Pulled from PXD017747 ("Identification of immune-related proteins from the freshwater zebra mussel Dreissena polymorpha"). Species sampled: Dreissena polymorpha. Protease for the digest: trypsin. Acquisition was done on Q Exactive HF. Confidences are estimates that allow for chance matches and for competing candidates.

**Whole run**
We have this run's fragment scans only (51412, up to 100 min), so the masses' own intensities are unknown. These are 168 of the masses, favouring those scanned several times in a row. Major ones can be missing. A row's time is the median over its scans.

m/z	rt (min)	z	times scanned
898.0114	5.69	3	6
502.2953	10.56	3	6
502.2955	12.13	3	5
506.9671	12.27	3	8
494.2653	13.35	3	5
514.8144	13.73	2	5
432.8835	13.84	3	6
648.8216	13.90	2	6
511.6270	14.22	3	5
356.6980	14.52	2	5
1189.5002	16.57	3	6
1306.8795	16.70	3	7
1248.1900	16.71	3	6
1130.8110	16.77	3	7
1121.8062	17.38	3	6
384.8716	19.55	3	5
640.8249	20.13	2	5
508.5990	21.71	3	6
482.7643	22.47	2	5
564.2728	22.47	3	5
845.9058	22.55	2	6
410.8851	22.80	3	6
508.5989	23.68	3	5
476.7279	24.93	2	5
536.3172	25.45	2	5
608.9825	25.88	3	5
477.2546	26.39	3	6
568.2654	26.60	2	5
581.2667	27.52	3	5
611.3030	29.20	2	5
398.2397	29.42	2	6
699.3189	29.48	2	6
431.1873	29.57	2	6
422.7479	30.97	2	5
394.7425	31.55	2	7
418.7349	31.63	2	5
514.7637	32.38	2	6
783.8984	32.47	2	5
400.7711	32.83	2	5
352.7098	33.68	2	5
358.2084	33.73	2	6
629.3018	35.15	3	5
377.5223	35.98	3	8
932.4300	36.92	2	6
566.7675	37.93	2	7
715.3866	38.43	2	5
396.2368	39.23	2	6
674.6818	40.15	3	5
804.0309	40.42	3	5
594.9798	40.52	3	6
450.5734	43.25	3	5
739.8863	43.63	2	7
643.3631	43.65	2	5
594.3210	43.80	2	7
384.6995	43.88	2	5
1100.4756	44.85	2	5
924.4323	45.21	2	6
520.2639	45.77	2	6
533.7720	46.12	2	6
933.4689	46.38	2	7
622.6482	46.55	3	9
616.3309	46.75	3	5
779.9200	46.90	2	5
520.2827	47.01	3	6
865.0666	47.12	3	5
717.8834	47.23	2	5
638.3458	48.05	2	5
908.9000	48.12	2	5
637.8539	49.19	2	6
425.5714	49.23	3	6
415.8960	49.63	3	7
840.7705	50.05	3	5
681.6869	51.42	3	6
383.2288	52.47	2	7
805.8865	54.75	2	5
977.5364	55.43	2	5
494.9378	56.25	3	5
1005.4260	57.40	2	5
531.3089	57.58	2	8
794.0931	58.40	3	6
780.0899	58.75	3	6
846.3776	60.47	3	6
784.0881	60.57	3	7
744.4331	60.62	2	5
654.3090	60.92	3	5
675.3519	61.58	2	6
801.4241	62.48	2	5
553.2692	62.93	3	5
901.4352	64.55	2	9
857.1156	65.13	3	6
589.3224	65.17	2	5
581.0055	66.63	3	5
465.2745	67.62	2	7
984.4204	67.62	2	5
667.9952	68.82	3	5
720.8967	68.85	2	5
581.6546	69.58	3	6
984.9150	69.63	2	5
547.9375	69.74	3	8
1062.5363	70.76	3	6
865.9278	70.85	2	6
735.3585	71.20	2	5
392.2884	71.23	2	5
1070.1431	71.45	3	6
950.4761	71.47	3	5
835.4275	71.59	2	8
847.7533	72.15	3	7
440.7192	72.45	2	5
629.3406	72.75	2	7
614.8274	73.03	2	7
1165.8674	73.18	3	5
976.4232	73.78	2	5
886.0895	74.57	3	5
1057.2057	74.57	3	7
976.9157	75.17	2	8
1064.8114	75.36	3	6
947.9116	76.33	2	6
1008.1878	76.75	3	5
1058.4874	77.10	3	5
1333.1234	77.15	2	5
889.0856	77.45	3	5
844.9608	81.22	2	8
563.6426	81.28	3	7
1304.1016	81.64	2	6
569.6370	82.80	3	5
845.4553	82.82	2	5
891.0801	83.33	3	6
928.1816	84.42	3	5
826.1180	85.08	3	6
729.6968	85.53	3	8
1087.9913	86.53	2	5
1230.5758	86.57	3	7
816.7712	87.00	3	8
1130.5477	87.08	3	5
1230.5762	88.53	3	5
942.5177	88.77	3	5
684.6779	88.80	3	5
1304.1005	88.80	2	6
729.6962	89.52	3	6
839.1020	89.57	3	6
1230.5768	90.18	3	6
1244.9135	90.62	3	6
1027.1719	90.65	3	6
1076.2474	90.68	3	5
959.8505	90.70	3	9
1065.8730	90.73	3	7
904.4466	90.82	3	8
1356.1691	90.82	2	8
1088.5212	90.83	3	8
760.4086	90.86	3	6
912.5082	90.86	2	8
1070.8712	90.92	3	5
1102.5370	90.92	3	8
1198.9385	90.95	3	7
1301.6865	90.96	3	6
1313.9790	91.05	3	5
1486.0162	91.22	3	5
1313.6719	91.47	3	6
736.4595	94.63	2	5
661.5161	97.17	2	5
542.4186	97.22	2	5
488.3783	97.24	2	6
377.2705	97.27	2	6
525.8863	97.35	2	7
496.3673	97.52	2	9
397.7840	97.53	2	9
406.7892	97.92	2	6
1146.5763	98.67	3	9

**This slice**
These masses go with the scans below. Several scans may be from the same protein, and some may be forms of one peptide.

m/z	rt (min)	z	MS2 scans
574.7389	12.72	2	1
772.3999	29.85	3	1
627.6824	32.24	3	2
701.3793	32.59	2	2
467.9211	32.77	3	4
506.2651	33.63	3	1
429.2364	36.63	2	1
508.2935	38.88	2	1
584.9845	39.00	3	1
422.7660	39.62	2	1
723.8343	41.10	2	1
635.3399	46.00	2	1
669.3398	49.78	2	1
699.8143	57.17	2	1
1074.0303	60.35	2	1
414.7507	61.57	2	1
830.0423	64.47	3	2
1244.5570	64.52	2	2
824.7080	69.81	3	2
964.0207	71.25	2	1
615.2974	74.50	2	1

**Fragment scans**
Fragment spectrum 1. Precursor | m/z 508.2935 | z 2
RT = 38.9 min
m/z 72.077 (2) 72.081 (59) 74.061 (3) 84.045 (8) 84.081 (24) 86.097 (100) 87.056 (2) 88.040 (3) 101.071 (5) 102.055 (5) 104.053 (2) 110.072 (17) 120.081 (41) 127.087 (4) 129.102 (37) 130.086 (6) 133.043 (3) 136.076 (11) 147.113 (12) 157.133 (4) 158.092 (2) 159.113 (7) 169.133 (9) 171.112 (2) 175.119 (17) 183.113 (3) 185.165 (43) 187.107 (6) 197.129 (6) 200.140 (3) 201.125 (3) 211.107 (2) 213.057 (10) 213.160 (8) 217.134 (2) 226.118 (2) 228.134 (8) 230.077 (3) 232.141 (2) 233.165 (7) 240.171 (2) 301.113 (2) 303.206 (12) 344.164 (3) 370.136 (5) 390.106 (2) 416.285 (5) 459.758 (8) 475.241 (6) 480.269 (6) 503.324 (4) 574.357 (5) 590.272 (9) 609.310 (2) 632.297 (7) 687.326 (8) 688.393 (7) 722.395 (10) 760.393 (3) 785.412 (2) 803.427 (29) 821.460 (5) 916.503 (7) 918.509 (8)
Marked peaks:
| m/z | ion |
|---|---|
| 147.11 | y1 +K |
| 303.21 | y3 +GV |
| 416.29 | y4 +I |
| 503.32 | y5 +S |
| 574.36 | y6 +A |
| 688.39 | y7 +N |
| 803.43 | y8 +D |
| 916.50 | y9 +L |
| 213.16 | b2 +VL |
| 129.10 | y1-H2O |
| 130.09 | y1-NH3 |
| 785.41 | y8-H2O |
| 185.17 | a2 |
| 171.11 | int. IG |
| 183.11 | int. SI-H2O |
| 201.13 | int. SI |
| 230.08 | int. DN |
| 301.11 | int. DNA |
| 72.08 | V immonium |
| 84.08 | K-NH3 immonium |
| 86.10 | L/I immonium |
| 87.06 | N immonium |
| 88.04 | D immonium |
ID: VLDNASIGVK
Certainty: 99%
Protein: RING-type E3 ubiquitin transferase (DPMN_118837, A0A9D4GKV6)

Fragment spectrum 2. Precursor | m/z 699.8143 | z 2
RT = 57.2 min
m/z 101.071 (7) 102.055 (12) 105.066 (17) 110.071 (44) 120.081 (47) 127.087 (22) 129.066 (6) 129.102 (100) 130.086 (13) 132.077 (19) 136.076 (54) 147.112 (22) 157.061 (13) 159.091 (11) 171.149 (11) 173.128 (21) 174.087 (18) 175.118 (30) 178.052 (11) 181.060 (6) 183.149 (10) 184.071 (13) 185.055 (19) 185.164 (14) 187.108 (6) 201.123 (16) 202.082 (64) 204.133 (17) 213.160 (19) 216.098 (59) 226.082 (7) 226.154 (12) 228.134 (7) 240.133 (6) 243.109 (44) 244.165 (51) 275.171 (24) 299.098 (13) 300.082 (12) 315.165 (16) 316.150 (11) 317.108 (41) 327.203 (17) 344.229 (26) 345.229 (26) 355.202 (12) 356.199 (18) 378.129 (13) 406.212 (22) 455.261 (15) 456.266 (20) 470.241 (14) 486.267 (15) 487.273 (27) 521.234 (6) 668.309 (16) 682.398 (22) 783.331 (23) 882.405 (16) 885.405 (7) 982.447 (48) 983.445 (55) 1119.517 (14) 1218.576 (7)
Marked peaks:
| m/z | ion |
|---|---|
| 147.11 | y1 +K |
| 204.13 | y2 +G |
| 275.17 | y3 +A |
| 406.21 | y4 +M |
| 521.23 | y5 +D |
| 668.31 | y6 +F |
| 783.33 | y7 +D |
| 882.41 | y8 +V |
| 983.45 | y9 +T |
| 202.08 | b2 +NS |
| 317.11 | b3 +D |
| 129.10 | y1-H2O |
| 130.09 | y1-NH3 |
| 187.11 | y2-NH3 |
| 184.07 | b2-H2O |
| 185.06 | b2-NH3 |
| 299.10 | b3-H2O |
| 300.08 | b3-NH3 |
| 174.09 | a2 |
| 316.15 | int. DVT |
| 378.13 | int. DFD |
| 120.08 | F immonium |
ID: NSDVTVDFDMAGK
Certainty: 99%
Protein: RING-type E3 ubiquitin transferase (DPMN_118837, A0A9D4GKV6)

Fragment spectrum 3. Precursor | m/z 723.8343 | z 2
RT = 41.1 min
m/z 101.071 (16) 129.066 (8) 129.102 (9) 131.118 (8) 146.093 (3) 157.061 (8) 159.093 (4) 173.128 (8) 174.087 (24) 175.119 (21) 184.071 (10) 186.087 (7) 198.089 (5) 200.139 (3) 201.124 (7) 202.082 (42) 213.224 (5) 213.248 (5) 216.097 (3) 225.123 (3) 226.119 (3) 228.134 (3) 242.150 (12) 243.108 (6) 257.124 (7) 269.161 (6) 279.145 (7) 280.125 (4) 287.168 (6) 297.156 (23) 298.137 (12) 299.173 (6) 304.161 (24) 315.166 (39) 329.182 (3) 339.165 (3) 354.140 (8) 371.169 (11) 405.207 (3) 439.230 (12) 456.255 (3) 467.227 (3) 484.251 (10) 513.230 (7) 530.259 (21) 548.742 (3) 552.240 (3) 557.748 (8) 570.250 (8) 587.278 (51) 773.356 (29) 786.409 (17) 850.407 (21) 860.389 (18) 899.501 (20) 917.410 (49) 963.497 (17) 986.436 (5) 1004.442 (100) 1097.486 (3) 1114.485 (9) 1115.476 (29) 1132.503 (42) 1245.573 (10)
Marked peaks:
| m/z | ion |
|---|---|
| 175.12 | y1 +R |
| 304.16 | y2 +E |
| 773.36 | y6 |
| 1004.44 | y9 +SGS |
| 1132.50 | y10 +Q |
| 202.08 | b2 +NS |
| 315.17 | b3 +L |
| 530.26 | b5 +QS |
| 587.28 | b6 +G |
| 860.39 | b8 +SW |
| 917.41 | b9 +G |
| 986.44 | y9-H2O |
| 1114.49 | y10-H2O |
| 1115.48 | y10-NH3 |
| 557.75 | y10-H2O(2+) |
| 184.07 | b2-H2O |
| 297.16 | b3-H2O |
| 298.14 | b3-NH3 |
| 513.23 | b5-NH3 |
| 570.25 | b6-NH3 |
| 174.09 | a2 |
| 287.17 | a3 |
| 173.13 | int. SL-CO |
| 198.09 | int. QS-H2O |
| 201.12 | int. SL |
| 216.10 | int. QS |
| 242.15 | int. LQ |
| 329.18 | int. SLQ |
| 101.07 | Q immonium |
| 159.09 | W immonium |
ID: NSLQSGSWGPEER
Certainty: 99%
Protein: Galectin (DPMN_127219, A0A9D4H1M0)

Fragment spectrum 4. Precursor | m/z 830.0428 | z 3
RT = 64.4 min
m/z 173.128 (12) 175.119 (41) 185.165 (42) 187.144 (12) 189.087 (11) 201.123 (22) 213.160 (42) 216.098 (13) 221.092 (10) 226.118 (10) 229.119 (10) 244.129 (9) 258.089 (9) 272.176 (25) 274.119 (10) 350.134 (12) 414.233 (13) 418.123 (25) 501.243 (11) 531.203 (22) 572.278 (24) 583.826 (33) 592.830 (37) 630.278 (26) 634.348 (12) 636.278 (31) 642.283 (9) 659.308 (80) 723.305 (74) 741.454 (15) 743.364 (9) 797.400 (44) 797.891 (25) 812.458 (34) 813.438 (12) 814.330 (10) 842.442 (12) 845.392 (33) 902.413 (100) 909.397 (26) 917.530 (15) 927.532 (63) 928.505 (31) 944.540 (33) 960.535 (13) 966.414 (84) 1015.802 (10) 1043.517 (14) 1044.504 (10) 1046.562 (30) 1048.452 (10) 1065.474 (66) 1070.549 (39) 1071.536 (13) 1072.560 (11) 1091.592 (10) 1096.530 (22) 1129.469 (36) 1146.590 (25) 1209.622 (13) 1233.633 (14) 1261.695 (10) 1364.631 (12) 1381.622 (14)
Marked peaks:
| m/z | ion |
|---|---|
| 175.12 | y1 +R |
| 636.28 | y5 |
| 723.31 | y6 +S |
| 909.40 | y7 +W |
| 966.41 | y8 +G |
| 1129.47 | y9 +Y |
| 213.16 | b2 +LV |
| 414.23 | b4 +NS |
| 1043.52 | b9 |
| 501.24 | y4-CH4SO |
| 274.12 | y4-H2O(2+) |
| 572.28 | y5-CH4SO |
| 659.31 | y6-CH4SO |
| 845.39 | y7-CH4SO |
| 902.41 | y8-CH4SO |
| 1065.47 | y9-CH4SO |
| 1381.62 | y12-CH4SO |
| 814.33 | b7-NH3 |
| 185.17 | a2 |
| 418.12 | int. PC[Carbamidomethyl]C[Carbamidomethyl] |
| 531.20 | int. PC[Carbamidomethyl]C[Carbamidomethyl]I |
| 630.28 | int. PC[Carbamidomethyl]C[Carbamidomethyl]IV |
ID: LVNSPC[Carbamidomethyl]C[Carbamidomethyl]IVTSQYGWSANM[Oxidation]ER
Certainty: 90%
Protein: Histidine kinase/HSP90-like ATPase domain-containing protein (DPMN_094843, A0A9D4L5F0)

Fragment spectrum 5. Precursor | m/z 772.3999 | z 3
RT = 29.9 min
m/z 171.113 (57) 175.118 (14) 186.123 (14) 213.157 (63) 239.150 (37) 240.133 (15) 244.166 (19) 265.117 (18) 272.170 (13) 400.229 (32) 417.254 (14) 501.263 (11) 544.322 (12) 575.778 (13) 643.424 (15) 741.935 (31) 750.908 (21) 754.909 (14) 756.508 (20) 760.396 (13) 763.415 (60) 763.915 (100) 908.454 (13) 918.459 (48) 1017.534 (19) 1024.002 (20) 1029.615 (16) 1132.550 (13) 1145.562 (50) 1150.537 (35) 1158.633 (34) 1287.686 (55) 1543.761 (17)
Marked peaks:
| m/z | ion |
|---|---|
| 175.12 | y1 +R |
| 544.32 | y4 +QLQ |
| 760.40 | y6 +TD |
| 918.46 | y8 +GT |
| 1017.53 | y9 +V |
| 1132.55 | y10 +D |
| 1543.76 | y14 |
| 908.45 | y17(2+) +SGK |
| 171.11 | b2 +VA |
ID: VAVTESGKPDKADVGTTDQLQR
Certainty: 90%
Protein: RING-type E3 ubiquitin transferase (DPMN_118837, A0A9D4GKV6)

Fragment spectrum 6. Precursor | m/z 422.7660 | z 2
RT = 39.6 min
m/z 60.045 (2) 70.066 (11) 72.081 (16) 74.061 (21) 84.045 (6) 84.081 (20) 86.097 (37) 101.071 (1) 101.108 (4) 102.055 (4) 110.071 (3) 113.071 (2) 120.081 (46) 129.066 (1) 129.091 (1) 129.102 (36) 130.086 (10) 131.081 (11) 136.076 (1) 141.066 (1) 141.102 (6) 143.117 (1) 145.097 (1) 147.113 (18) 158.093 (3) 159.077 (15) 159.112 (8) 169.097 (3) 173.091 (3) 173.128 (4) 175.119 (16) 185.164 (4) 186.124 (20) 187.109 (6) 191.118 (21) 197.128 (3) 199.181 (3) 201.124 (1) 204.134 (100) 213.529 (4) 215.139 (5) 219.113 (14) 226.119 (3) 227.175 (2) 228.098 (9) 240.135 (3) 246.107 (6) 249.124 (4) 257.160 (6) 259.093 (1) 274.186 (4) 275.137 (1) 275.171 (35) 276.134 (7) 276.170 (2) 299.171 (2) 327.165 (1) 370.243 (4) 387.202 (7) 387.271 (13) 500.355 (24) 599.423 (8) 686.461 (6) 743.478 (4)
Marked peaks:
| m/z | ion |
|---|---|
| 175.12 | y1 +R |
| 274.19 | y2 +V |
| 387.27 | y3 +L |
| 500.36 | y4 +I |
| 599.42 | y5 +V |
| 686.46 | y6 +S |
| 743.48 | y7 +G |
| 159.08 | b2 +TG |
| 246.11 | b3 +S |
| 158.09 | y1-NH3 |
| 257.16 | y2-NH3 |
| 370.24 | y3-NH3 |
| 141.07 | b2-H2O |
| 228.10 | b3-H2O |
| 327.17 | b4-H2O |
| 74.06 | a1 |
| 131.08 | a2 |
| 60.05 | S immonium |
| 72.08 | V immonium |
| 86.10 | L/I immonium |
ID: TGSVILVR
Certainty: 99%
Protein: RING-type E3 ubiquitin transferase (DPMN_118837, A0A9D4GKV6)

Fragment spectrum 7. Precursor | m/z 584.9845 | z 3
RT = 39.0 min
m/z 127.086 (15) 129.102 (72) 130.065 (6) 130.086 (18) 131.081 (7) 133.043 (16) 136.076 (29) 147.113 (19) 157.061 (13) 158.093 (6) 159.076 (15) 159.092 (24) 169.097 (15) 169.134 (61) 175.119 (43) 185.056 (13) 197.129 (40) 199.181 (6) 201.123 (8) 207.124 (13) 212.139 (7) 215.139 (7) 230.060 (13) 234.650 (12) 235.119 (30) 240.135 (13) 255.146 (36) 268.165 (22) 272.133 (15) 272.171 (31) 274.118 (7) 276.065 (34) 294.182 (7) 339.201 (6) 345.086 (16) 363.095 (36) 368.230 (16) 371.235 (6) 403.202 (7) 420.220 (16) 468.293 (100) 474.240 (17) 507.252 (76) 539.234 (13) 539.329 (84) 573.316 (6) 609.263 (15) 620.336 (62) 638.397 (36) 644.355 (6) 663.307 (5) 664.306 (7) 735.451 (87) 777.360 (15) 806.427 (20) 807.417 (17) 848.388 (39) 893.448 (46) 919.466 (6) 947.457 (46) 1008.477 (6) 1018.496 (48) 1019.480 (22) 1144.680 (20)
Marked peaks:
| m/z | ion |
|---|---|
| 175.12 | y1 +R |
| 272.17 | y2 +P |
| 468.29 | y4 +PV |
| 234.65 | y4(2+) |
| 539.33 | y5 +A |
| 638.40 | y6 +V |
| 735.45 | y7 +P |
| 368.23 | y7(2+) |
| 1144.68 | y12 |
| 159.08 | b2 +AS |
| 609.26 | b6 |
| 777.36 | b8 +PA |
| 848.39 | b9 +A |
| 947.46 | b10 +V |
| 1018.50 | b11 +A |
| 158.09 | y1-NH3 |
| 255.15 | y2-NH3 |
| 131.08 | a2 |
| 919.47 | a10 |
| 169.10 | int. PA |
| 169.13 | int. PV-CO |
| 197.13 | int. PV |
| 207.12 | int. PH-CO |
| 235.12 | int. PH |
| 240.14 | int. PAA |
| 268.17 | int. VAP |
| 294.18 | int. PVP |
| 339.20 | int. PAAV |
| 573.32 | int. PHPAAV |
ID: ASSEPHPAAVAPVAPVPR
Certainty: 99%
Protein: RING-type E3 ubiquitin transferase (DPMN_118837, A0A9D4GKV6)

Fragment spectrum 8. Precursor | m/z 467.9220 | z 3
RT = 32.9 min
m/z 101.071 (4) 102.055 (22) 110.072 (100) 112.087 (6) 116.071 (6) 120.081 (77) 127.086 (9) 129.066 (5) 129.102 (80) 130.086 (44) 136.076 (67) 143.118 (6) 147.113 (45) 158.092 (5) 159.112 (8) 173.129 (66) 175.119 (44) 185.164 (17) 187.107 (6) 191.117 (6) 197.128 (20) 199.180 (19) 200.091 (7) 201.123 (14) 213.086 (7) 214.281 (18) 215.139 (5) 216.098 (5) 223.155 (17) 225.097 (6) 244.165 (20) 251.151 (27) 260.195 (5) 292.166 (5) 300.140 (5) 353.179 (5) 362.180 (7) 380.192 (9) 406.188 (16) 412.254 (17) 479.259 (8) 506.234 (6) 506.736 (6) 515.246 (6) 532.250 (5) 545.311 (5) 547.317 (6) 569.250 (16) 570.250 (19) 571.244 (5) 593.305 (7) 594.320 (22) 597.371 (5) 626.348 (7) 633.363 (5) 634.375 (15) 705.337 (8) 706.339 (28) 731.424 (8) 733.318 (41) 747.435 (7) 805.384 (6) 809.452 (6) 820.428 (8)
Marked peaks:
| m/z | ion |
|---|---|
| 147.11 | y1 +K |
| 260.20 | y2 +I |
| 597.37 | y5 +HSI |
| 809.45 | y7 +PD |
| 251.15 | b2 +HL |
| 380.19 | b3 +E |
| 479.26 | b4 +V |
| 593.31 | b5 +N |
| 805.38 | b7 +PD |
| 515.25 | b9(2+) +HS |
| 129.10 | y1-H2O |
| 130.09 | y1-NH3 |
| 362.18 | b3-H2O |
| 506.23 | b9-H2O(2+) |
| 223.16 | a2 |
| 102.06 | E immonium |
| 110.07 | H immonium |
| 506.74 | b9-H2O(2+) 13C |
ID: HLEVNPDHSIIK
Certainty: 99%
Protein: Histidine kinase/HSP90-like ATPase domain-containing protein (DPMN_094843, A0A9D4L5F0)

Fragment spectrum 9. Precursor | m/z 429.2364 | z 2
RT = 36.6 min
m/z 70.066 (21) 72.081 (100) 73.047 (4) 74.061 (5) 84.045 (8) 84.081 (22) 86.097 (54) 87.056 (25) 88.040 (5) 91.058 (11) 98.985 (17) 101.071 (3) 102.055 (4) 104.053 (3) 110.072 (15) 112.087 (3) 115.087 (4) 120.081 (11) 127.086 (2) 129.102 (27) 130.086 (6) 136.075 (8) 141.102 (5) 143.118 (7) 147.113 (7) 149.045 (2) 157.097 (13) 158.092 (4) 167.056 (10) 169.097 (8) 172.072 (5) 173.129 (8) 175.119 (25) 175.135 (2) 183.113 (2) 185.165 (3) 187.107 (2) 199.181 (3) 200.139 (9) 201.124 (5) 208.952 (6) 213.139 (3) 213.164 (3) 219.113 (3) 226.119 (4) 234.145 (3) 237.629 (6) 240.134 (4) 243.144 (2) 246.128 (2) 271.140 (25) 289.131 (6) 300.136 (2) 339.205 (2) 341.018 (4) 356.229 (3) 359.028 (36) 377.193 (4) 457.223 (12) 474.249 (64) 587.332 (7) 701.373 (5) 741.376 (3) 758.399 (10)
Marked peaks:
| m/z | ion |
|---|---|
| 175.12 | y1 +R |
| 377.19 | y3 +AM |
| 474.25 | y4 +P |
| 237.63 | y4(2+) |
| 587.33 | y5 +L |
| 701.37 | y6 +N |
| 758.40 | y7 +G |
| 157.10 | b2 +VG |
| 271.14 | b3 +N |
| 158.09 | y1-NH3 |
| 289.13 | y2-NH3 |
| 457.22 | y4-NH3 |
| 741.38 | y7-NH3 |
| 129.10 | a2 |
| 243.14 | a3 |
| 141.10 | int. PA-CO |
| 169.10 | int. PA |
| 172.07 | int. GN |
| 300.14 | int. PAM |
| 70.07 | P immonium |
| 72.08 | V immonium |
| 86.10 | L/I immonium |
| 87.06 | N immonium |
| 104.05 | M immonium |
| 112.09 | R-NH3 immonium |
ID: VGNLPAMR
Certainty: 99%
Protein: RING-type E3 ubiquitin transferase (DPMN_118837, A0A9D4GKV6)

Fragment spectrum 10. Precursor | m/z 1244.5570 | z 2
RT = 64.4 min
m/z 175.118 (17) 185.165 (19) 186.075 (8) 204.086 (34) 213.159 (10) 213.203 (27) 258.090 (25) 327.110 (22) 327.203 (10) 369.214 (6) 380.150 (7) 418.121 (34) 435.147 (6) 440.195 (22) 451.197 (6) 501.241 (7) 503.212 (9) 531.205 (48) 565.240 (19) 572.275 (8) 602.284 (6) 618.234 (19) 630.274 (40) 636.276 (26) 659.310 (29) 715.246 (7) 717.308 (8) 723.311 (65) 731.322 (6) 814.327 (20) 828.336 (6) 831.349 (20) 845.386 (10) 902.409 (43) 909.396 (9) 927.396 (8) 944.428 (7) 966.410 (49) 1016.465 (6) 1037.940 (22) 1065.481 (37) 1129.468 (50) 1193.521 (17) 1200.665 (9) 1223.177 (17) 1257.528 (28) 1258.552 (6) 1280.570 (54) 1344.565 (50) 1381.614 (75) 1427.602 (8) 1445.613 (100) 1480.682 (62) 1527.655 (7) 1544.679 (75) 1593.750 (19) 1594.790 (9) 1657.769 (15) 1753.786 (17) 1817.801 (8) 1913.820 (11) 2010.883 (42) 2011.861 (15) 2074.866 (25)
Same neutral mass as scan 4, at another charge and at about the same time. Shared peaks include that scan's b2, y1, y5, y6, y7, y8 and y9.
Marked peaks:
| m/z | ion |
|---|---|
| 175.12 | y1 +R |
| 451.20 | y3 +M[Oxidation]E |
| 565.24 | y4 +N |
| 636.28 | y5 +A |
| 723.31 | y6 +S |
| 909.40 | y7 +W |
| 966.41 | y8 +G |
| 1129.47 | y9 +Y |
| 1257.53 | y10 +Q |
| 1344.57 | y11 +S |
| 1445.61 | y12 +T |
| 1544.68 | y13 +V |
| 1657.77 | y14 +I |
| 1817.80 | y15 +C[Carbamidomethyl] |
| 2074.87 | y17 +PC[Carbamidomethyl] |
| 1037.94 | y17(2+) |
| 213.16 | b2 +LV |
| 327.20 | b3 +N |
| 831.35 | b7 |
| 944.43 | b8 +I |
| 501.24 | y4-CH4SO |
| 572.28 | y5-CH4SO |
| 659.31 | y6-CH4SO |
| 845.39 | y7-CH4SO |
| 902.41 | y8-CH4SO |
| 1065.48 | y9-CH4SO |
| 1280.57 | y11-CH4SO |
| 1381.61 | y12-CH4SO |
| 1427.60 | y12-H2O |
| 1480.68 | y13-CH4SO |
| 1527.66 | y13-NH3 |
| 1753.79 | y15-CH4SO |
| 1913.82 | y16-CH4SO |
| 2010.88 | y17-CH4SO |
| 814.33 | b7-NH3 |
| 927.40 | b8-NH3 |
| 185.17 | a2 |
| 258.09 | int. PC[Carbamidomethyl] |
| 418.12 | int. PC[Carbamidomethyl]C[Carbamidomethyl] |
| 531.21 | int. PC[Carbamidomethyl]C[Carbamidomethyl]I |
| 630.27 | int. PC[Carbamidomethyl]C[Carbamidomethyl]IV |
| 731.32 | int. PC[Carbamidomethyl]C[Carbamidomethyl]IVT |
ID: LVNSPC[Carbamidomethyl]C[Carbamidomethyl]IVTSQYGWSANM[Oxidation]ER
Certainty: 99%
Protein: Histidine kinase/HSP90-like ATPase domain-containing protein (DPMN_094843, A0A9D4L5F0)

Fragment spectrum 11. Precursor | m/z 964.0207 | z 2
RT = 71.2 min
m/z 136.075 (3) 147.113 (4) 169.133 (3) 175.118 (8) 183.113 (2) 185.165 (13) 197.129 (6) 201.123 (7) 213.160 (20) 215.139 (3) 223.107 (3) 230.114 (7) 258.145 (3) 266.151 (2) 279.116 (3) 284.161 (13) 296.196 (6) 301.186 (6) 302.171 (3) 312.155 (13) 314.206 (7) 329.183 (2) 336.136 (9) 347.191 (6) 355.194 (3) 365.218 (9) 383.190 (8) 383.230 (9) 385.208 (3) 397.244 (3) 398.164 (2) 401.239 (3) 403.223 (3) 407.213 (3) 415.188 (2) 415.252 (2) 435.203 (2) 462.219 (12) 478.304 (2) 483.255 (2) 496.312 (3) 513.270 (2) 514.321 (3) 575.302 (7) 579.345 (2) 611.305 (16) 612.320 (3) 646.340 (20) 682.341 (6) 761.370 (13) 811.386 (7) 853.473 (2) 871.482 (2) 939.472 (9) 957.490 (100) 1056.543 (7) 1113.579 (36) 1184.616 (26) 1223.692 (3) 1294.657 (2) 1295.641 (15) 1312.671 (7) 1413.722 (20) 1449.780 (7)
Marked peaks:
| m/z | ion |
|---|---|
| 147.11 | y1 +K |
| 347.19 | y3 +AE |
| 462.22 | y4 +D |
| 575.30 | y5 +L |
| 646.34 | y6 +A |
| 761.37 | y7 +D |
| 957.49 | y9 +PV |
| 1113.58 | y11 +GV |
| 1184.62 | y12 +A |
| 1312.67 | y13 +Q |
| 1413.72 | y14 +T |
| 213.16 | b2 +LV |
| 314.21 | b3 +T |
| 401.24 | b4 +S |
| 514.32 | b5 +L |
| 871.48 | b9 |
| 258.15 | y2-H2O |
| 329.18 | y3-H2O |
| 939.47 | y9-H2O |
| 1294.66 | y13-H2O |
| 1295.64 | y13-NH3 |
| 296.20 | b3-H2O |
| 383.23 | b4-H2O |
| 496.31 | b5-H2O |
| 853.47 | b9-H2O |
| 185.17 | a2 |
| 169.13 | int. VP-CO |
| 183.11 | int. VT-H2O |
| 197.13 | int. VP |
| 201.12 | int. VT |
| 215.14 | int. LT |
| 230.11 | int. TQ |
| 284.16 | int. TSL-H2O |
| 302.17 | int. TSL |
| 312.16 | int. PVD |
| 383.19 | int. PVDA |
| 611.31 | int. PVDALD |
ID: LVTSLTQAGVPVDALDAEK
Certainty: 99%
Protein: RING-type E3 ubiquitin transferase (DPMN_118837, A0A9D4GKV6)

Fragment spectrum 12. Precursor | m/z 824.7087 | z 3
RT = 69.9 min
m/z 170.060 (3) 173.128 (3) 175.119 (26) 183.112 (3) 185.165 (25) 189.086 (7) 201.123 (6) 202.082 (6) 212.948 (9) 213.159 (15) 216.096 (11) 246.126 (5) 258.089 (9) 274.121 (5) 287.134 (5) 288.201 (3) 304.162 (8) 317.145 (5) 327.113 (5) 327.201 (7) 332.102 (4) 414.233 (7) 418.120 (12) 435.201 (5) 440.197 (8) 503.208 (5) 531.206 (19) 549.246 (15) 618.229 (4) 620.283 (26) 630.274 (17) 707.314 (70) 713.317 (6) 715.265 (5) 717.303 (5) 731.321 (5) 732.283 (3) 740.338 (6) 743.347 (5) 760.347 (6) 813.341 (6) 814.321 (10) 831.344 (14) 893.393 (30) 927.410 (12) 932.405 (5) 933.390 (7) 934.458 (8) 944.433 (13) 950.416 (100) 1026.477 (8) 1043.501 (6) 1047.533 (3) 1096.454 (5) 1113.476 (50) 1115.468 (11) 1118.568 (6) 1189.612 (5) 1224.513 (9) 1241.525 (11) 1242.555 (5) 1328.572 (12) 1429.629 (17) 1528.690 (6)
Compared with scan 10, the neutral mass is about 16.00 Da lighter. Shared peaks include that scan's b2, b3, b7, b8 and y1. Shifted by that mass: that scan's y3 to 435.20, y4 to 549.25, y5 to 620.28, y6 to 707.31, y7 to 893.39.
Marked peaks:
| m/z | ion |
|---|---|
| 175.12 | y1 +R |
| 304.16 | y2 +E |
| 435.20 | y3 +M |
| 549.25 | y4 +N |
| 620.28 | y5 +A |
| 707.31 | y6 +S |
| 893.39 | y7 +W |
| 950.42 | y8 +G |
| 1113.48 | y9 +Y |
| 1241.53 | y10 +Q |
| 1328.57 | y11 +S |
| 1429.63 | y12 +T |
| 1528.69 | y13 +V |
| 213.16 | b2 +LV |
| 327.20 | b3 +N |
| 414.23 | b4 +S |
| 831.34 | b7 +PC[Carbamidomethyl]C[Carbamidomethyl] |
| 944.43 | b8 +I |
| 1043.50 | b9 +V |
| 287.13 | y2-NH3 |
| 932.41 | y8-H2O |
| 933.39 | y8-NH3 |
| 1096.45 | y9-NH3 |
| 1224.51 | y10-NH3 |
| 813.34 | b7-H2O |
| 814.32 | b7-NH3 |
| 927.41 | b8-NH3 |
| 1026.48 | b9-NH3 |
| 185.17 | a2 |
| 173.13 | int. VT-CO |
| 183.11 | int. VT-H2O |
| 189.09 | int. TS |
| 201.12 | int. VT |
| 202.08 | int. NS |
| 216.10 | int. SQ |
| 246.13 | int. C[Carbamidomethyl]I-CO |
| 258.09 | int. PC[Carbamidomethyl] |
| 274.12 | int. C[Carbamidomethyl]I |
| 317.15 | int. TSQ |
| 418.12 | int. PC[Carbamidomethyl]C[Carbamidomethyl] |
| 531.21 | int. PC[Carbamidomethyl]C[Carbamidomethyl]I |
| 630.27 | int. PC[Carbamidomethyl]C[Carbamidomethyl]IV |
| 731.32 | int. PC[Carbamidomethyl]C[Carbamidomethyl]IVT |
ID: LVNSPC[Carbamidomethyl]C[Carbamidomethyl]IVTSQYGWSANMER
Certainty: 99%
Protein: Histidine kinase/HSP90-like ATPase domain-containing protein (DPMN_094843, A0A9D4L5F0)

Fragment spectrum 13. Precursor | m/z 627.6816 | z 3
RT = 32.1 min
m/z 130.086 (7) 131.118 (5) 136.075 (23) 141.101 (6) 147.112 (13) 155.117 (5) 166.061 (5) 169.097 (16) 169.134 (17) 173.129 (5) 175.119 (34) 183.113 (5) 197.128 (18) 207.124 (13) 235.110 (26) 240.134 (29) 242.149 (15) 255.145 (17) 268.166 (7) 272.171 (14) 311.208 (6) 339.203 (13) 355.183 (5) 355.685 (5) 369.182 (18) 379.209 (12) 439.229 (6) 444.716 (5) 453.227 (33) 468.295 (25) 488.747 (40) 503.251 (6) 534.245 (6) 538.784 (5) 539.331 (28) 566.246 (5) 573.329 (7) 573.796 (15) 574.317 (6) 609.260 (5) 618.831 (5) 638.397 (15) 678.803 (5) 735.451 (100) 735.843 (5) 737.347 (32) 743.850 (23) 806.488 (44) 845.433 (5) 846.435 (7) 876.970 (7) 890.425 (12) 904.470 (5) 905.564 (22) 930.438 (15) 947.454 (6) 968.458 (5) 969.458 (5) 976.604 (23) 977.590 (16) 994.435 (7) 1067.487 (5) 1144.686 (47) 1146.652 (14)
Against scan 7, this peptide measures about 128.09 Da heavier. Recurring here: scan 7's y1, y2, y4, y5, y6, y7 and y12. Moved by the same mass: that scan's b6 to 737.35 (b7 here).
Marked peaks:
| m/z | ion |
|---|---|
| 175.12 | y1 +R |
| 272.17 | y2 +P |
| 468.30 | y4 +PV |
| 539.33 | y5 +A |
| 638.40 | y6 +V |
| 735.45 | y7 +P |
| 806.49 | y8 +A |
| 905.56 | y9 +V |
| 976.60 | y10 +A |
| 1144.69 | y12 +PA |
| 876.97 | y18(2+) |
| 503.25 | b5 |
| 737.35 | b7 +PH |
| 369.18 | b7(2+) |
| 453.23 | b9(2+) +PA |
| 488.75 | b10(2+) +A |
| 573.80 | b12(2+) +VA |
| 255.15 | y2-NH3 |
| 183.11 | b2-NH3 |
| 444.72 | b9-NH3(2+) |
| 141.10 | int. PA-CO |
| 169.10 | int. PA |
| 169.13 | int. PV-CO |
| 197.13 | int. PV |
| 240.13 | int. PAA |
| 242.15 | int. AAV |
| 268.17 | int. VAP |
| 339.20 | int. PAAV |
ID: KASSEPHPAAVAPVAPVPR
Certainty: 99%
Protein: RING-type E3 ubiquitin transferase (DPMN_118837, A0A9D4GKV6)

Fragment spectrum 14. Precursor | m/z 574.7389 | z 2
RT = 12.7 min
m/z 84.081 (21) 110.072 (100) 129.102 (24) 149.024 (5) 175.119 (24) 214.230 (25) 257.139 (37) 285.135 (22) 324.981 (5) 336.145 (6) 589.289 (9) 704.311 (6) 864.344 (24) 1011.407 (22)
Marked peaks:
| m/z | ion |
|---|---|
| 175.12 | y1 +R |
| 589.29 | y4 +YNH |
| 704.31 | y5 +D |
| 864.34 | y6 +C[Carbamidomethyl] |
| 1011.41 | y7 +F |
| 285.14 | b2 +HF |
| 257.14 | a2 |
| 110.07 | H immonium |
ID: HFC[Carbamidomethyl]DYNHR
Certainty: 95%
Protein: Galectin (DPMN_127219, A0A9D4H1M0)

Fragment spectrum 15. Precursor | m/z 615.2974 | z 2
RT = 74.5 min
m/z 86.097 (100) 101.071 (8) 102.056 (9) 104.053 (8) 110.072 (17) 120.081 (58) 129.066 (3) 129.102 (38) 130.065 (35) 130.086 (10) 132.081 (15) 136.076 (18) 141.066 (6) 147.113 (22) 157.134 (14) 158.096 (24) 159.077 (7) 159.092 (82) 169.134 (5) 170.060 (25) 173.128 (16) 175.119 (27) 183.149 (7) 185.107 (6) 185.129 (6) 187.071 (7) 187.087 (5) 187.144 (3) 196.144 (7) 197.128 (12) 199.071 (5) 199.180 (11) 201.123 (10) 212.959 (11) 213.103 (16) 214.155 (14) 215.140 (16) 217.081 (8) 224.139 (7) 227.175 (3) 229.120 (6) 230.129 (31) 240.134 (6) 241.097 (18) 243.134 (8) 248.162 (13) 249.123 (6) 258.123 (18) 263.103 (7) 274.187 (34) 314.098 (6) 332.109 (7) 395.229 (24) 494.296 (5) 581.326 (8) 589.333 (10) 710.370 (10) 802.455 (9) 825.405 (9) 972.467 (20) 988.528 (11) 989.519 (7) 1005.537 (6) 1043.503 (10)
Marked peaks:
| m/z | ion |
|---|---|
| 147.11 | y1 +K |
| 248.16 | y2 +T |
| 395.23 | y3 +F |
| 494.30 | y4 +V |
| 581.33 | y5 +S |
| 710.37 | y6 +E |
| 825.41 | y7 +D |
| 972.47 | y8 +F |
| 1043.50 | y9 +A |
| 258.12 | b2 +WA |
| 129.10 | y1-H2O |
| 130.09 | y1-NH3 |
| 230.13 | a2 |
| 314.10 | int. DES-H2O |
| 332.11 | int. DES |
| 102.06 | E immonium |
| 120.08 | F immonium |
| 159.09 | W immonium |
ID: WAFDESVFTK
Certainty: 99%
Protein: RING-type E3 ubiquitin transferase (DPMN_118837, A0A9D4GKV6)

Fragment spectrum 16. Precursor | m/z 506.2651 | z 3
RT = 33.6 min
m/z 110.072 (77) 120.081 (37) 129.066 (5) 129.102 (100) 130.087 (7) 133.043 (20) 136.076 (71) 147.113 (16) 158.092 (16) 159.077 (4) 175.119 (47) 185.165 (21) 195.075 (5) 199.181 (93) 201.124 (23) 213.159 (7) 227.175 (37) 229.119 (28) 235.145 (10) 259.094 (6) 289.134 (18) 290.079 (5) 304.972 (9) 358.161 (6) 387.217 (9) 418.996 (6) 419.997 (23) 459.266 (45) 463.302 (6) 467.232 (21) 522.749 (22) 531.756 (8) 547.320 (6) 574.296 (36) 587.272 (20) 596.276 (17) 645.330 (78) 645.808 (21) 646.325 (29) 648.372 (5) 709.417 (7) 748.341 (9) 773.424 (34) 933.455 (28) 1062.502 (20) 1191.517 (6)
Marked peaks:
| m/z | ion |
|---|---|
| 175.12 | y1 +R |
| 459.27 | y4 +VNA |
| 574.30 | y5 +D |
| 645.33 | y6 +A |
| 773.42 | y7 +K |
| 387.22 | y7(2+) |
| 933.46 | y8 +C[Carbamidomethyl] |
| 467.23 | y8(2+) |
| 1062.50 | y9 +E |
| 531.76 | y9(2+) |
| 596.28 | y10(2+) +E |
| 645.81 | y11(2+) +V |
| 227.18 | b2 +LL |
| 158.09 | y1-NH3 |
| 522.75 | y9-H2O(2+) |
| 587.27 | y10-H2O(2+) |
| 199.18 | a2 |
| 185.17 | int. LV-CO |
| 201.12 | int. VE-CO |
| 213.16 | int. LV |
| 229.12 | int. VE |
| 259.09 | int. EE |
| 289.13 | int. C[Carbamidomethyl]K |
| 290.08 | int. EC[Carbamidomethyl] |
| 358.16 | int. VEE |
| 133.04 | C(cam) immonium |
ID: LLVEEC[Carbamidomethyl]KADVNAR
Certainty: 99%
Protein: RING-type E3 ubiquitin transferase (DPMN_118837, A0A9D4GKV6)

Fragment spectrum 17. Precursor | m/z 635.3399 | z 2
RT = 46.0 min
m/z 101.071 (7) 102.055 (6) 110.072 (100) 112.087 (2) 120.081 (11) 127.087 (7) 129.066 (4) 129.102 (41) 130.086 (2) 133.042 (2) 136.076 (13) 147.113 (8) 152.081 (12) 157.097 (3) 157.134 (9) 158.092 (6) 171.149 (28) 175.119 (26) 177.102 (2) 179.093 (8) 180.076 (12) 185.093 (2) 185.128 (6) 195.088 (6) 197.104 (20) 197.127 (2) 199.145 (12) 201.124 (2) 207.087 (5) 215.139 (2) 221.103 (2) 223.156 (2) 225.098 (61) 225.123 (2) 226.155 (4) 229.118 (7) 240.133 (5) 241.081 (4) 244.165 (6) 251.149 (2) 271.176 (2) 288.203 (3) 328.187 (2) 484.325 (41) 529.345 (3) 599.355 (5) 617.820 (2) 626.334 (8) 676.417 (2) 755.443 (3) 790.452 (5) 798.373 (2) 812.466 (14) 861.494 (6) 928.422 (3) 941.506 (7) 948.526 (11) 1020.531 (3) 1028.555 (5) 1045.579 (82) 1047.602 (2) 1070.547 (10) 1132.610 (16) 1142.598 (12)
Marked peaks:
| m/z | ion |
|---|---|
| 175.12 | y1 +R |
| 288.20 | y2 +L |
| 529.35 | y4 +LQ |
| 676.42 | y5 +F |
| 790.45 | y6 +N |
| 861.49 | y7 +A |
| 948.53 | y8 +S |
| 1045.58 | y9 +P |
| 1132.61 | y10 +S |
| 225.10 | b2 +HS |
| 158.09 | y1-NH3 |
| 271.18 | y2-NH3 |
| 1028.56 | y9-NH3 |
| 207.09 | b2-H2O |
| 197.10 | a2 |
| 626.33 | precursor-H2O(2+) |
| 157.10 | int. SP-CO |
| 185.09 | int. SP |
| 101.07 | Q immonium |
| 110.07 | H immonium |
| 112.09 | R-NH3 immonium |
| 120.08 | F immonium |
ID: HSPSANFLQLR
Certainty: 99%
Protein: Uncharacterized protein (DPMN_036581, A0A9D4RNZ0)

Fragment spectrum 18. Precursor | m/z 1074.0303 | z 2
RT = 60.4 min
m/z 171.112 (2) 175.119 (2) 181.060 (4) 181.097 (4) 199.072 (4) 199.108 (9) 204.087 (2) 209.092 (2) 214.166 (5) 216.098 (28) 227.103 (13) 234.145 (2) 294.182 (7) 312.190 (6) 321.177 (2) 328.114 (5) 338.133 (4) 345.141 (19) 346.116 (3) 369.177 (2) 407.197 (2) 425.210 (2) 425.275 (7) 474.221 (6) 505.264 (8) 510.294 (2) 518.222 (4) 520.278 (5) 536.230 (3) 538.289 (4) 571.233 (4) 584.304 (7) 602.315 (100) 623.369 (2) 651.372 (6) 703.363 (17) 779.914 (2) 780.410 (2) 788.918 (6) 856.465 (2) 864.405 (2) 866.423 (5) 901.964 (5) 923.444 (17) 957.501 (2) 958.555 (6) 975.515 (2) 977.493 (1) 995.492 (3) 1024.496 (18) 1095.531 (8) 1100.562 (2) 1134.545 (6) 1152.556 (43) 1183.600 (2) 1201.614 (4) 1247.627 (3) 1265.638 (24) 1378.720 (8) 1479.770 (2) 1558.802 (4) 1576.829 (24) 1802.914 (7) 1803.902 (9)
Marked peaks:
| m/z | ion |
|---|---|
| 234.15 | y2 +SK |
| 321.18 | y3 +S |
| 505.26 | y5 +PS |
| 602.32 | y6 +P |
| 703.36 | y7 +T |
| 866.42 | y8 +Y |
| 923.44 | y9 +G |
| 1024.50 | y10 +T |
| 1095.53 | y11 +A |
| 1152.56 | y12 +G |
| 1265.64 | y13 +L |
| 1378.72 | y14 +L |
| 1479.77 | y15 +T |
| 1576.83 | y16 +P |
| 788.92 | y16(2+) |
| 1802.91 | y18 +PE |
| 901.96 | y18(2+) |
| 216.10 | b2 +SQ |
| 345.14 | b3 +E |
| 571.23 | b5 +PE |
| 584.30 | y6-H2O |
| 1134.55 | y12-H2O |
| 1247.63 | y13-H2O |
| 1558.80 | y16-H2O |
| 779.91 | y16-H2O(2+) |
| 199.07 | b2-NH3 |
| 328.11 | b3-NH3 |
| 864.41 | b8-H2O |
| 977.49 | b9-H2O |
| 171.11 | int. LG |
| 181.10 | int. PT-H2O |
| 199.11 | int. PT |
| 209.09 | int. EP-H2O |
| 227.10 | int. EP |
| 294.18 | int. PTL-H2O |
| 312.19 | int. PTL |
| 369.18 | int. PPSS |
| 425.28 | int. PTLL |
| 538.29 | int. PEPTL |
| 651.37 | int. PEPTLL |
| 780.41 | y16-H2O(2+) 13C |
| 1803.90 | y18 13C |
ID: SQEPEPTLLGATGYTPPSSSK
Certainty: 99%
Protein: RING-type E3 ubiquitin transferase (DPMN_118837, A0A9D4GKV6)

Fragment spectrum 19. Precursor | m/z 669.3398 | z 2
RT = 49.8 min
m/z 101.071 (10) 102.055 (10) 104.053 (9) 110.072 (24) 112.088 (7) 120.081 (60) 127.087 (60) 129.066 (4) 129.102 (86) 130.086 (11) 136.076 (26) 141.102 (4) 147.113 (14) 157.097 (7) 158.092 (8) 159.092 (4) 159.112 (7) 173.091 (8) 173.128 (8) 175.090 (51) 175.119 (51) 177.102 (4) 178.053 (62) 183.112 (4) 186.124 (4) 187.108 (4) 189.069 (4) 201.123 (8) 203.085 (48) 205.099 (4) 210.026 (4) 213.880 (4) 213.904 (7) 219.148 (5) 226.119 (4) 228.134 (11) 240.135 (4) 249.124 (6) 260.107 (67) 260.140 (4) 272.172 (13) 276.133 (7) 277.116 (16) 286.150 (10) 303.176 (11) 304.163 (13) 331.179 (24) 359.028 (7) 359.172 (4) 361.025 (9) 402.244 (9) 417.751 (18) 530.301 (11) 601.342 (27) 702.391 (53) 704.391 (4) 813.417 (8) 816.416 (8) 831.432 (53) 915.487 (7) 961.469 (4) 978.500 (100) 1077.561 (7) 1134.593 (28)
Marked peaks:
| m/z | ion |
|---|---|
| 175.12 | y1 +R |
| 303.18 | y2 +Q |
| 402.24 | y3 +V |
| 530.30 | y4 +Q |
| 601.34 | y5 +A |
| 702.39 | y6 +T |
| 831.43 | y7 +E |
| 978.50 | y8 +F |
| 1077.56 | y9 +V |
| 1134.59 | y10 +G |
| 203.09 | b2 +AM |
| 260.11 | b3 +G |
| 359.17 | b4 +V |
| 158.09 | y1-NH3 |
| 286.15 | y2-NH3 |
| 813.42 | y7-H2O |
| 961.47 | y8-NH3 |
| 175.09 | a2 |
| 331.18 | a4 |
| 129.10 | int. GV-CO |
| 157.10 | int. GV |
| 173.09 | int. TA |
| 189.07 | int. MG |
| 228.13 | int. QV |
| 249.12 | int. FE-CO |
| 277.12 | int. FE |
| 304.16 | int. GVF |
| 101.07 | Q immonium |
| 102.06 | E immonium |
| 104.05 | M immonium |
| 112.09 | R-NH3 immonium |
| 120.08 | F immonium |
ID: AMGVFETAQVQR at M+1
Certainty: 99%
Protein: RING-type E3 ubiquitin transferase (DPMN_118837, A0A9D4GKV6)

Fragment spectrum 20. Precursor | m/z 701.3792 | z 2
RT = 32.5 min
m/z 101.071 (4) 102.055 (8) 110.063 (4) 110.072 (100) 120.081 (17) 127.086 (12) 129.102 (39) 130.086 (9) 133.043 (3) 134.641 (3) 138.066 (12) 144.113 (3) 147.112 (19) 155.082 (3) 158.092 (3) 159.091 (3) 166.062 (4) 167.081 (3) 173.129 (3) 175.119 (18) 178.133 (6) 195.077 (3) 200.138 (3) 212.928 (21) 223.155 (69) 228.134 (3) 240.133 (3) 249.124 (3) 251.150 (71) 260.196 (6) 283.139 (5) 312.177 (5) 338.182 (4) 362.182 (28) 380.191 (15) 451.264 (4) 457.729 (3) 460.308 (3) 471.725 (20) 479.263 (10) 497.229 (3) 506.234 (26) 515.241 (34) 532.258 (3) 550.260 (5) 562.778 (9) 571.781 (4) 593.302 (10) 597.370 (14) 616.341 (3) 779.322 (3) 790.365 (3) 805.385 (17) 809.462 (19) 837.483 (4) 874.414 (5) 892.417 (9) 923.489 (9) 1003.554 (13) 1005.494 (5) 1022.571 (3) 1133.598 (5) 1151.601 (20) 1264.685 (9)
The same neutral mass as scan 8, in a different charge state and at about the same time. Shared peaks include that scan's b3, b4, b5, b7, b9(2+), y1, y2 and y5.
Marked peaks:
| m/z | ion |
|---|---|
| 147.11 | y1 +K |
| 260.20 | y2 +I |
| 460.31 | y4 +SI |
| 597.37 | y5 +H |
| 923.49 | y8 +NPD |
| 1022.57 | y9 +V |
| 1151.60 | y10 +E |
| 1264.69 | y11 +L |
| 251.15 | b2 +HL |
| 380.19 | b3 +E |
| 479.26 | b4 +V |
| 593.30 | b5 +N |
| 805.39 | b7 +PD |
| 471.73 | b8(2+) +H |
| 515.24 | b9(2+) +S |
| 571.78 | b10(2+) +I |
| 129.10 | y1-H2O |
| 130.09 | y1-NH3 |
| 1133.60 | y10-H2O |
| 362.18 | b3-H2O |
| 506.23 | b9-H2O(2+) |
| 562.78 | b10-H2O(2+) |
| 223.16 | a2 |
| 451.26 | a4 |
| 338.18 | int. HSI |
| 550.26 | int. PDHSI |
| 102.06 | E immonium |
| 110.07 | H immonium |
ID: HLEVNPDHSIIK
Certainty: 99%
Protein: Histidine kinase/HSP90-like ATPase domain-containing protein (DPMN_094843, A0A9D4L5F0)

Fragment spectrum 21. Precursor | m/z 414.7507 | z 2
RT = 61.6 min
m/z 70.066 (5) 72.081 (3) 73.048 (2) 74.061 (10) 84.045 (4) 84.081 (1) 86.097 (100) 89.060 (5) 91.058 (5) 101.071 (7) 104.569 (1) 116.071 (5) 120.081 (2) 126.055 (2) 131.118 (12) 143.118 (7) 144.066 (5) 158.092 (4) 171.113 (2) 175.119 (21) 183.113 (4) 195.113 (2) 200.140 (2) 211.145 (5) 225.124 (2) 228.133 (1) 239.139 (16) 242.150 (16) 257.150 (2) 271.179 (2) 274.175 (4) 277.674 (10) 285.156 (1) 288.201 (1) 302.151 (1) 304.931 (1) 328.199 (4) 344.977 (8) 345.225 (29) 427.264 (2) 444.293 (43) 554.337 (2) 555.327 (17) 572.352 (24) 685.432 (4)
Marked peaks:
| m/z | ion |
|---|---|
| 175.12 | y1 +R |
| 288.20 | y2 +I |
| 345.23 | y3 +G |
| 444.29 | y4 +V |
| 572.35 | y5 +Q |
| 685.43 | y6 +L |
| 144.07 | b1 +[Acetyl]-T |
| 257.15 | b2 +L |
| 158.09 | y1-NH3 |
| 271.18 | y2-NH3 |
| 328.20 | y3-NH3 |
| 427.26 | y4-NH3 |
| 555.33 | y5-NH3 |
| 239.14 | b2-H2O |
| 116.07 | a1 |
| 143.12 | int. GI-CO |
| 171.11 | int. GI |
| 200.14 | int. QV-CO |
| 228.13 | int. QV |
| 242.15 | int. LQ |
| 285.16 | int. QVG |
| 72.08 | V immonium |
| 74.06 | T immonium |
| 84.05 | Q-NH3 immonium |
| 86.10 | L/I immonium |
| 101.07 | Q immonium |
ID: [Acetyl]-TLQVGIR
Certainty: 99%
Protein: RING-type E3 ubiquitin transferase (DPMN_118837, A0A9D4GKV6)

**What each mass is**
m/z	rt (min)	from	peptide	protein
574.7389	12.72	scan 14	HFC[Carbamidomethyl]DYNHR	Galectin (A0A9D4H1M0)
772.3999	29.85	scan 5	VAVTESGKPDKADVGTTDQLQR	RING-type E3 ubiquitin transferase (A0A9D4GKV6)
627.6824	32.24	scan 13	KASSEPHPAAVAPVAPVPR	RING-type E3 ubiquitin transferase (A0A9D4GKV6)
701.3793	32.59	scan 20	HLEVNPDHSIIK	Histidine kinase/HSP90-like ATPase domain-containing protein (A0A9D4L5F0)
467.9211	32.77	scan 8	HLEVNPDHSIIK	Histidine kinase/HSP90-like ATPase domain-containing protein (A0A9D4L5F0)
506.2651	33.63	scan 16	LLVEEC[Carbamidomethyl]KADVNAR	RING-type E3 ubiquitin transferase (A0A9D4GKV6)
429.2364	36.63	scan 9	VGNLPAMR	RING-type E3 ubiquitin transferase (A0A9D4GKV6)
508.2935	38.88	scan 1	VLDNASIGVK	RING-type E3 ubiquitin transferase (A0A9D4GKV6)
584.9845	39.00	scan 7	ASSEPHPAAVAPVAPVPR	RING-type E3 ubiquitin transferase (A0A9D4GKV6)
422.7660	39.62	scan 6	TGSVILVR	RING-type E3 ubiquitin transferase (A0A9D4GKV6)
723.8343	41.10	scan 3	NSLQSGSWGPEER	Galectin (A0A9D4H1M0)
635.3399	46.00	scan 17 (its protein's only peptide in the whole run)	HSPSANFLQLR	Uncharacterized protein (A0A9D4RNZ0) (rests on one peptide)
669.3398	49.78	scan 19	AMGVFETAQVQR at M+1	RING-type E3 ubiquitin transferase (A0A9D4GKV6)
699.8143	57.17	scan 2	NSDVTVDFDMAGK	RING-type E3 ubiquitin transferase (A0A9D4GKV6)
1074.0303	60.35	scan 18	SQEPEPTLLGATGYTPPSSSK	RING-type E3 ubiquitin transferase (A0A9D4GKV6)
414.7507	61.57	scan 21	[Acetyl]-TLQVGIR	RING-type E3 ubiquitin transferase (A0A9D4GKV6)
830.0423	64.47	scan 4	LVNSPC[Carbamidomethyl]C[Carbamidomethyl]IVTSQYGWSANM[Oxidation]ER	Histidine kinase/HSP90-like ATPase domain-containing protein (A0A9D4L5F0)
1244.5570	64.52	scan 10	LVNSPC[Carbamidomethyl]C[Carbamidomethyl]IVTSQYGWSANM[Oxidation]ER	Histidine kinase/HSP90-like ATPase domain-containing protein (A0A9D4L5F0)
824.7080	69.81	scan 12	LVNSPC[Carbamidomethyl]C[Carbamidomethyl]IVTSQYGWSANMER	Histidine kinase/HSP90-like ATPase domain-containing protein (A0A9D4L5F0)
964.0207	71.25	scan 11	LVTSLTQAGVPVDALDAEK	RING-type E3 ubiquitin transferase (A0A9D4GKV6)
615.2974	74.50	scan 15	WAFDESVFTK	RING-type E3 ubiquitin transferase (A0A9D4GKV6)

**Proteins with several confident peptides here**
- Scans 1, 2, 5, 6, 7, 9, 11, 13, 15, 16, 18, 19 and 21: 13 peptides of RING-type E3 ubiquitin transferase (DPMN_118837, A0A9D4GKV6). These scans cover residues 2-8, 73-82, 151-162, 247-286, 356-386, 661-668, 704-716, 778-796 and 865-886 of its 950 residues.
- Scans 3 and 14: 2 peptides of Galectin (DPMN_127219, A0A9D4H1M0). These scans cover residues 222-234 and 265-272 of its 351 residues.
- Scans 4, 8, 10, 12 and 20: 2 peptides of Histidine kinase/HSP90-like ATPase domain-containing protein (DPMN_094843, A0A9D4L5F0). These scans cover residues 582-602 and 623-634 of its 724 residues.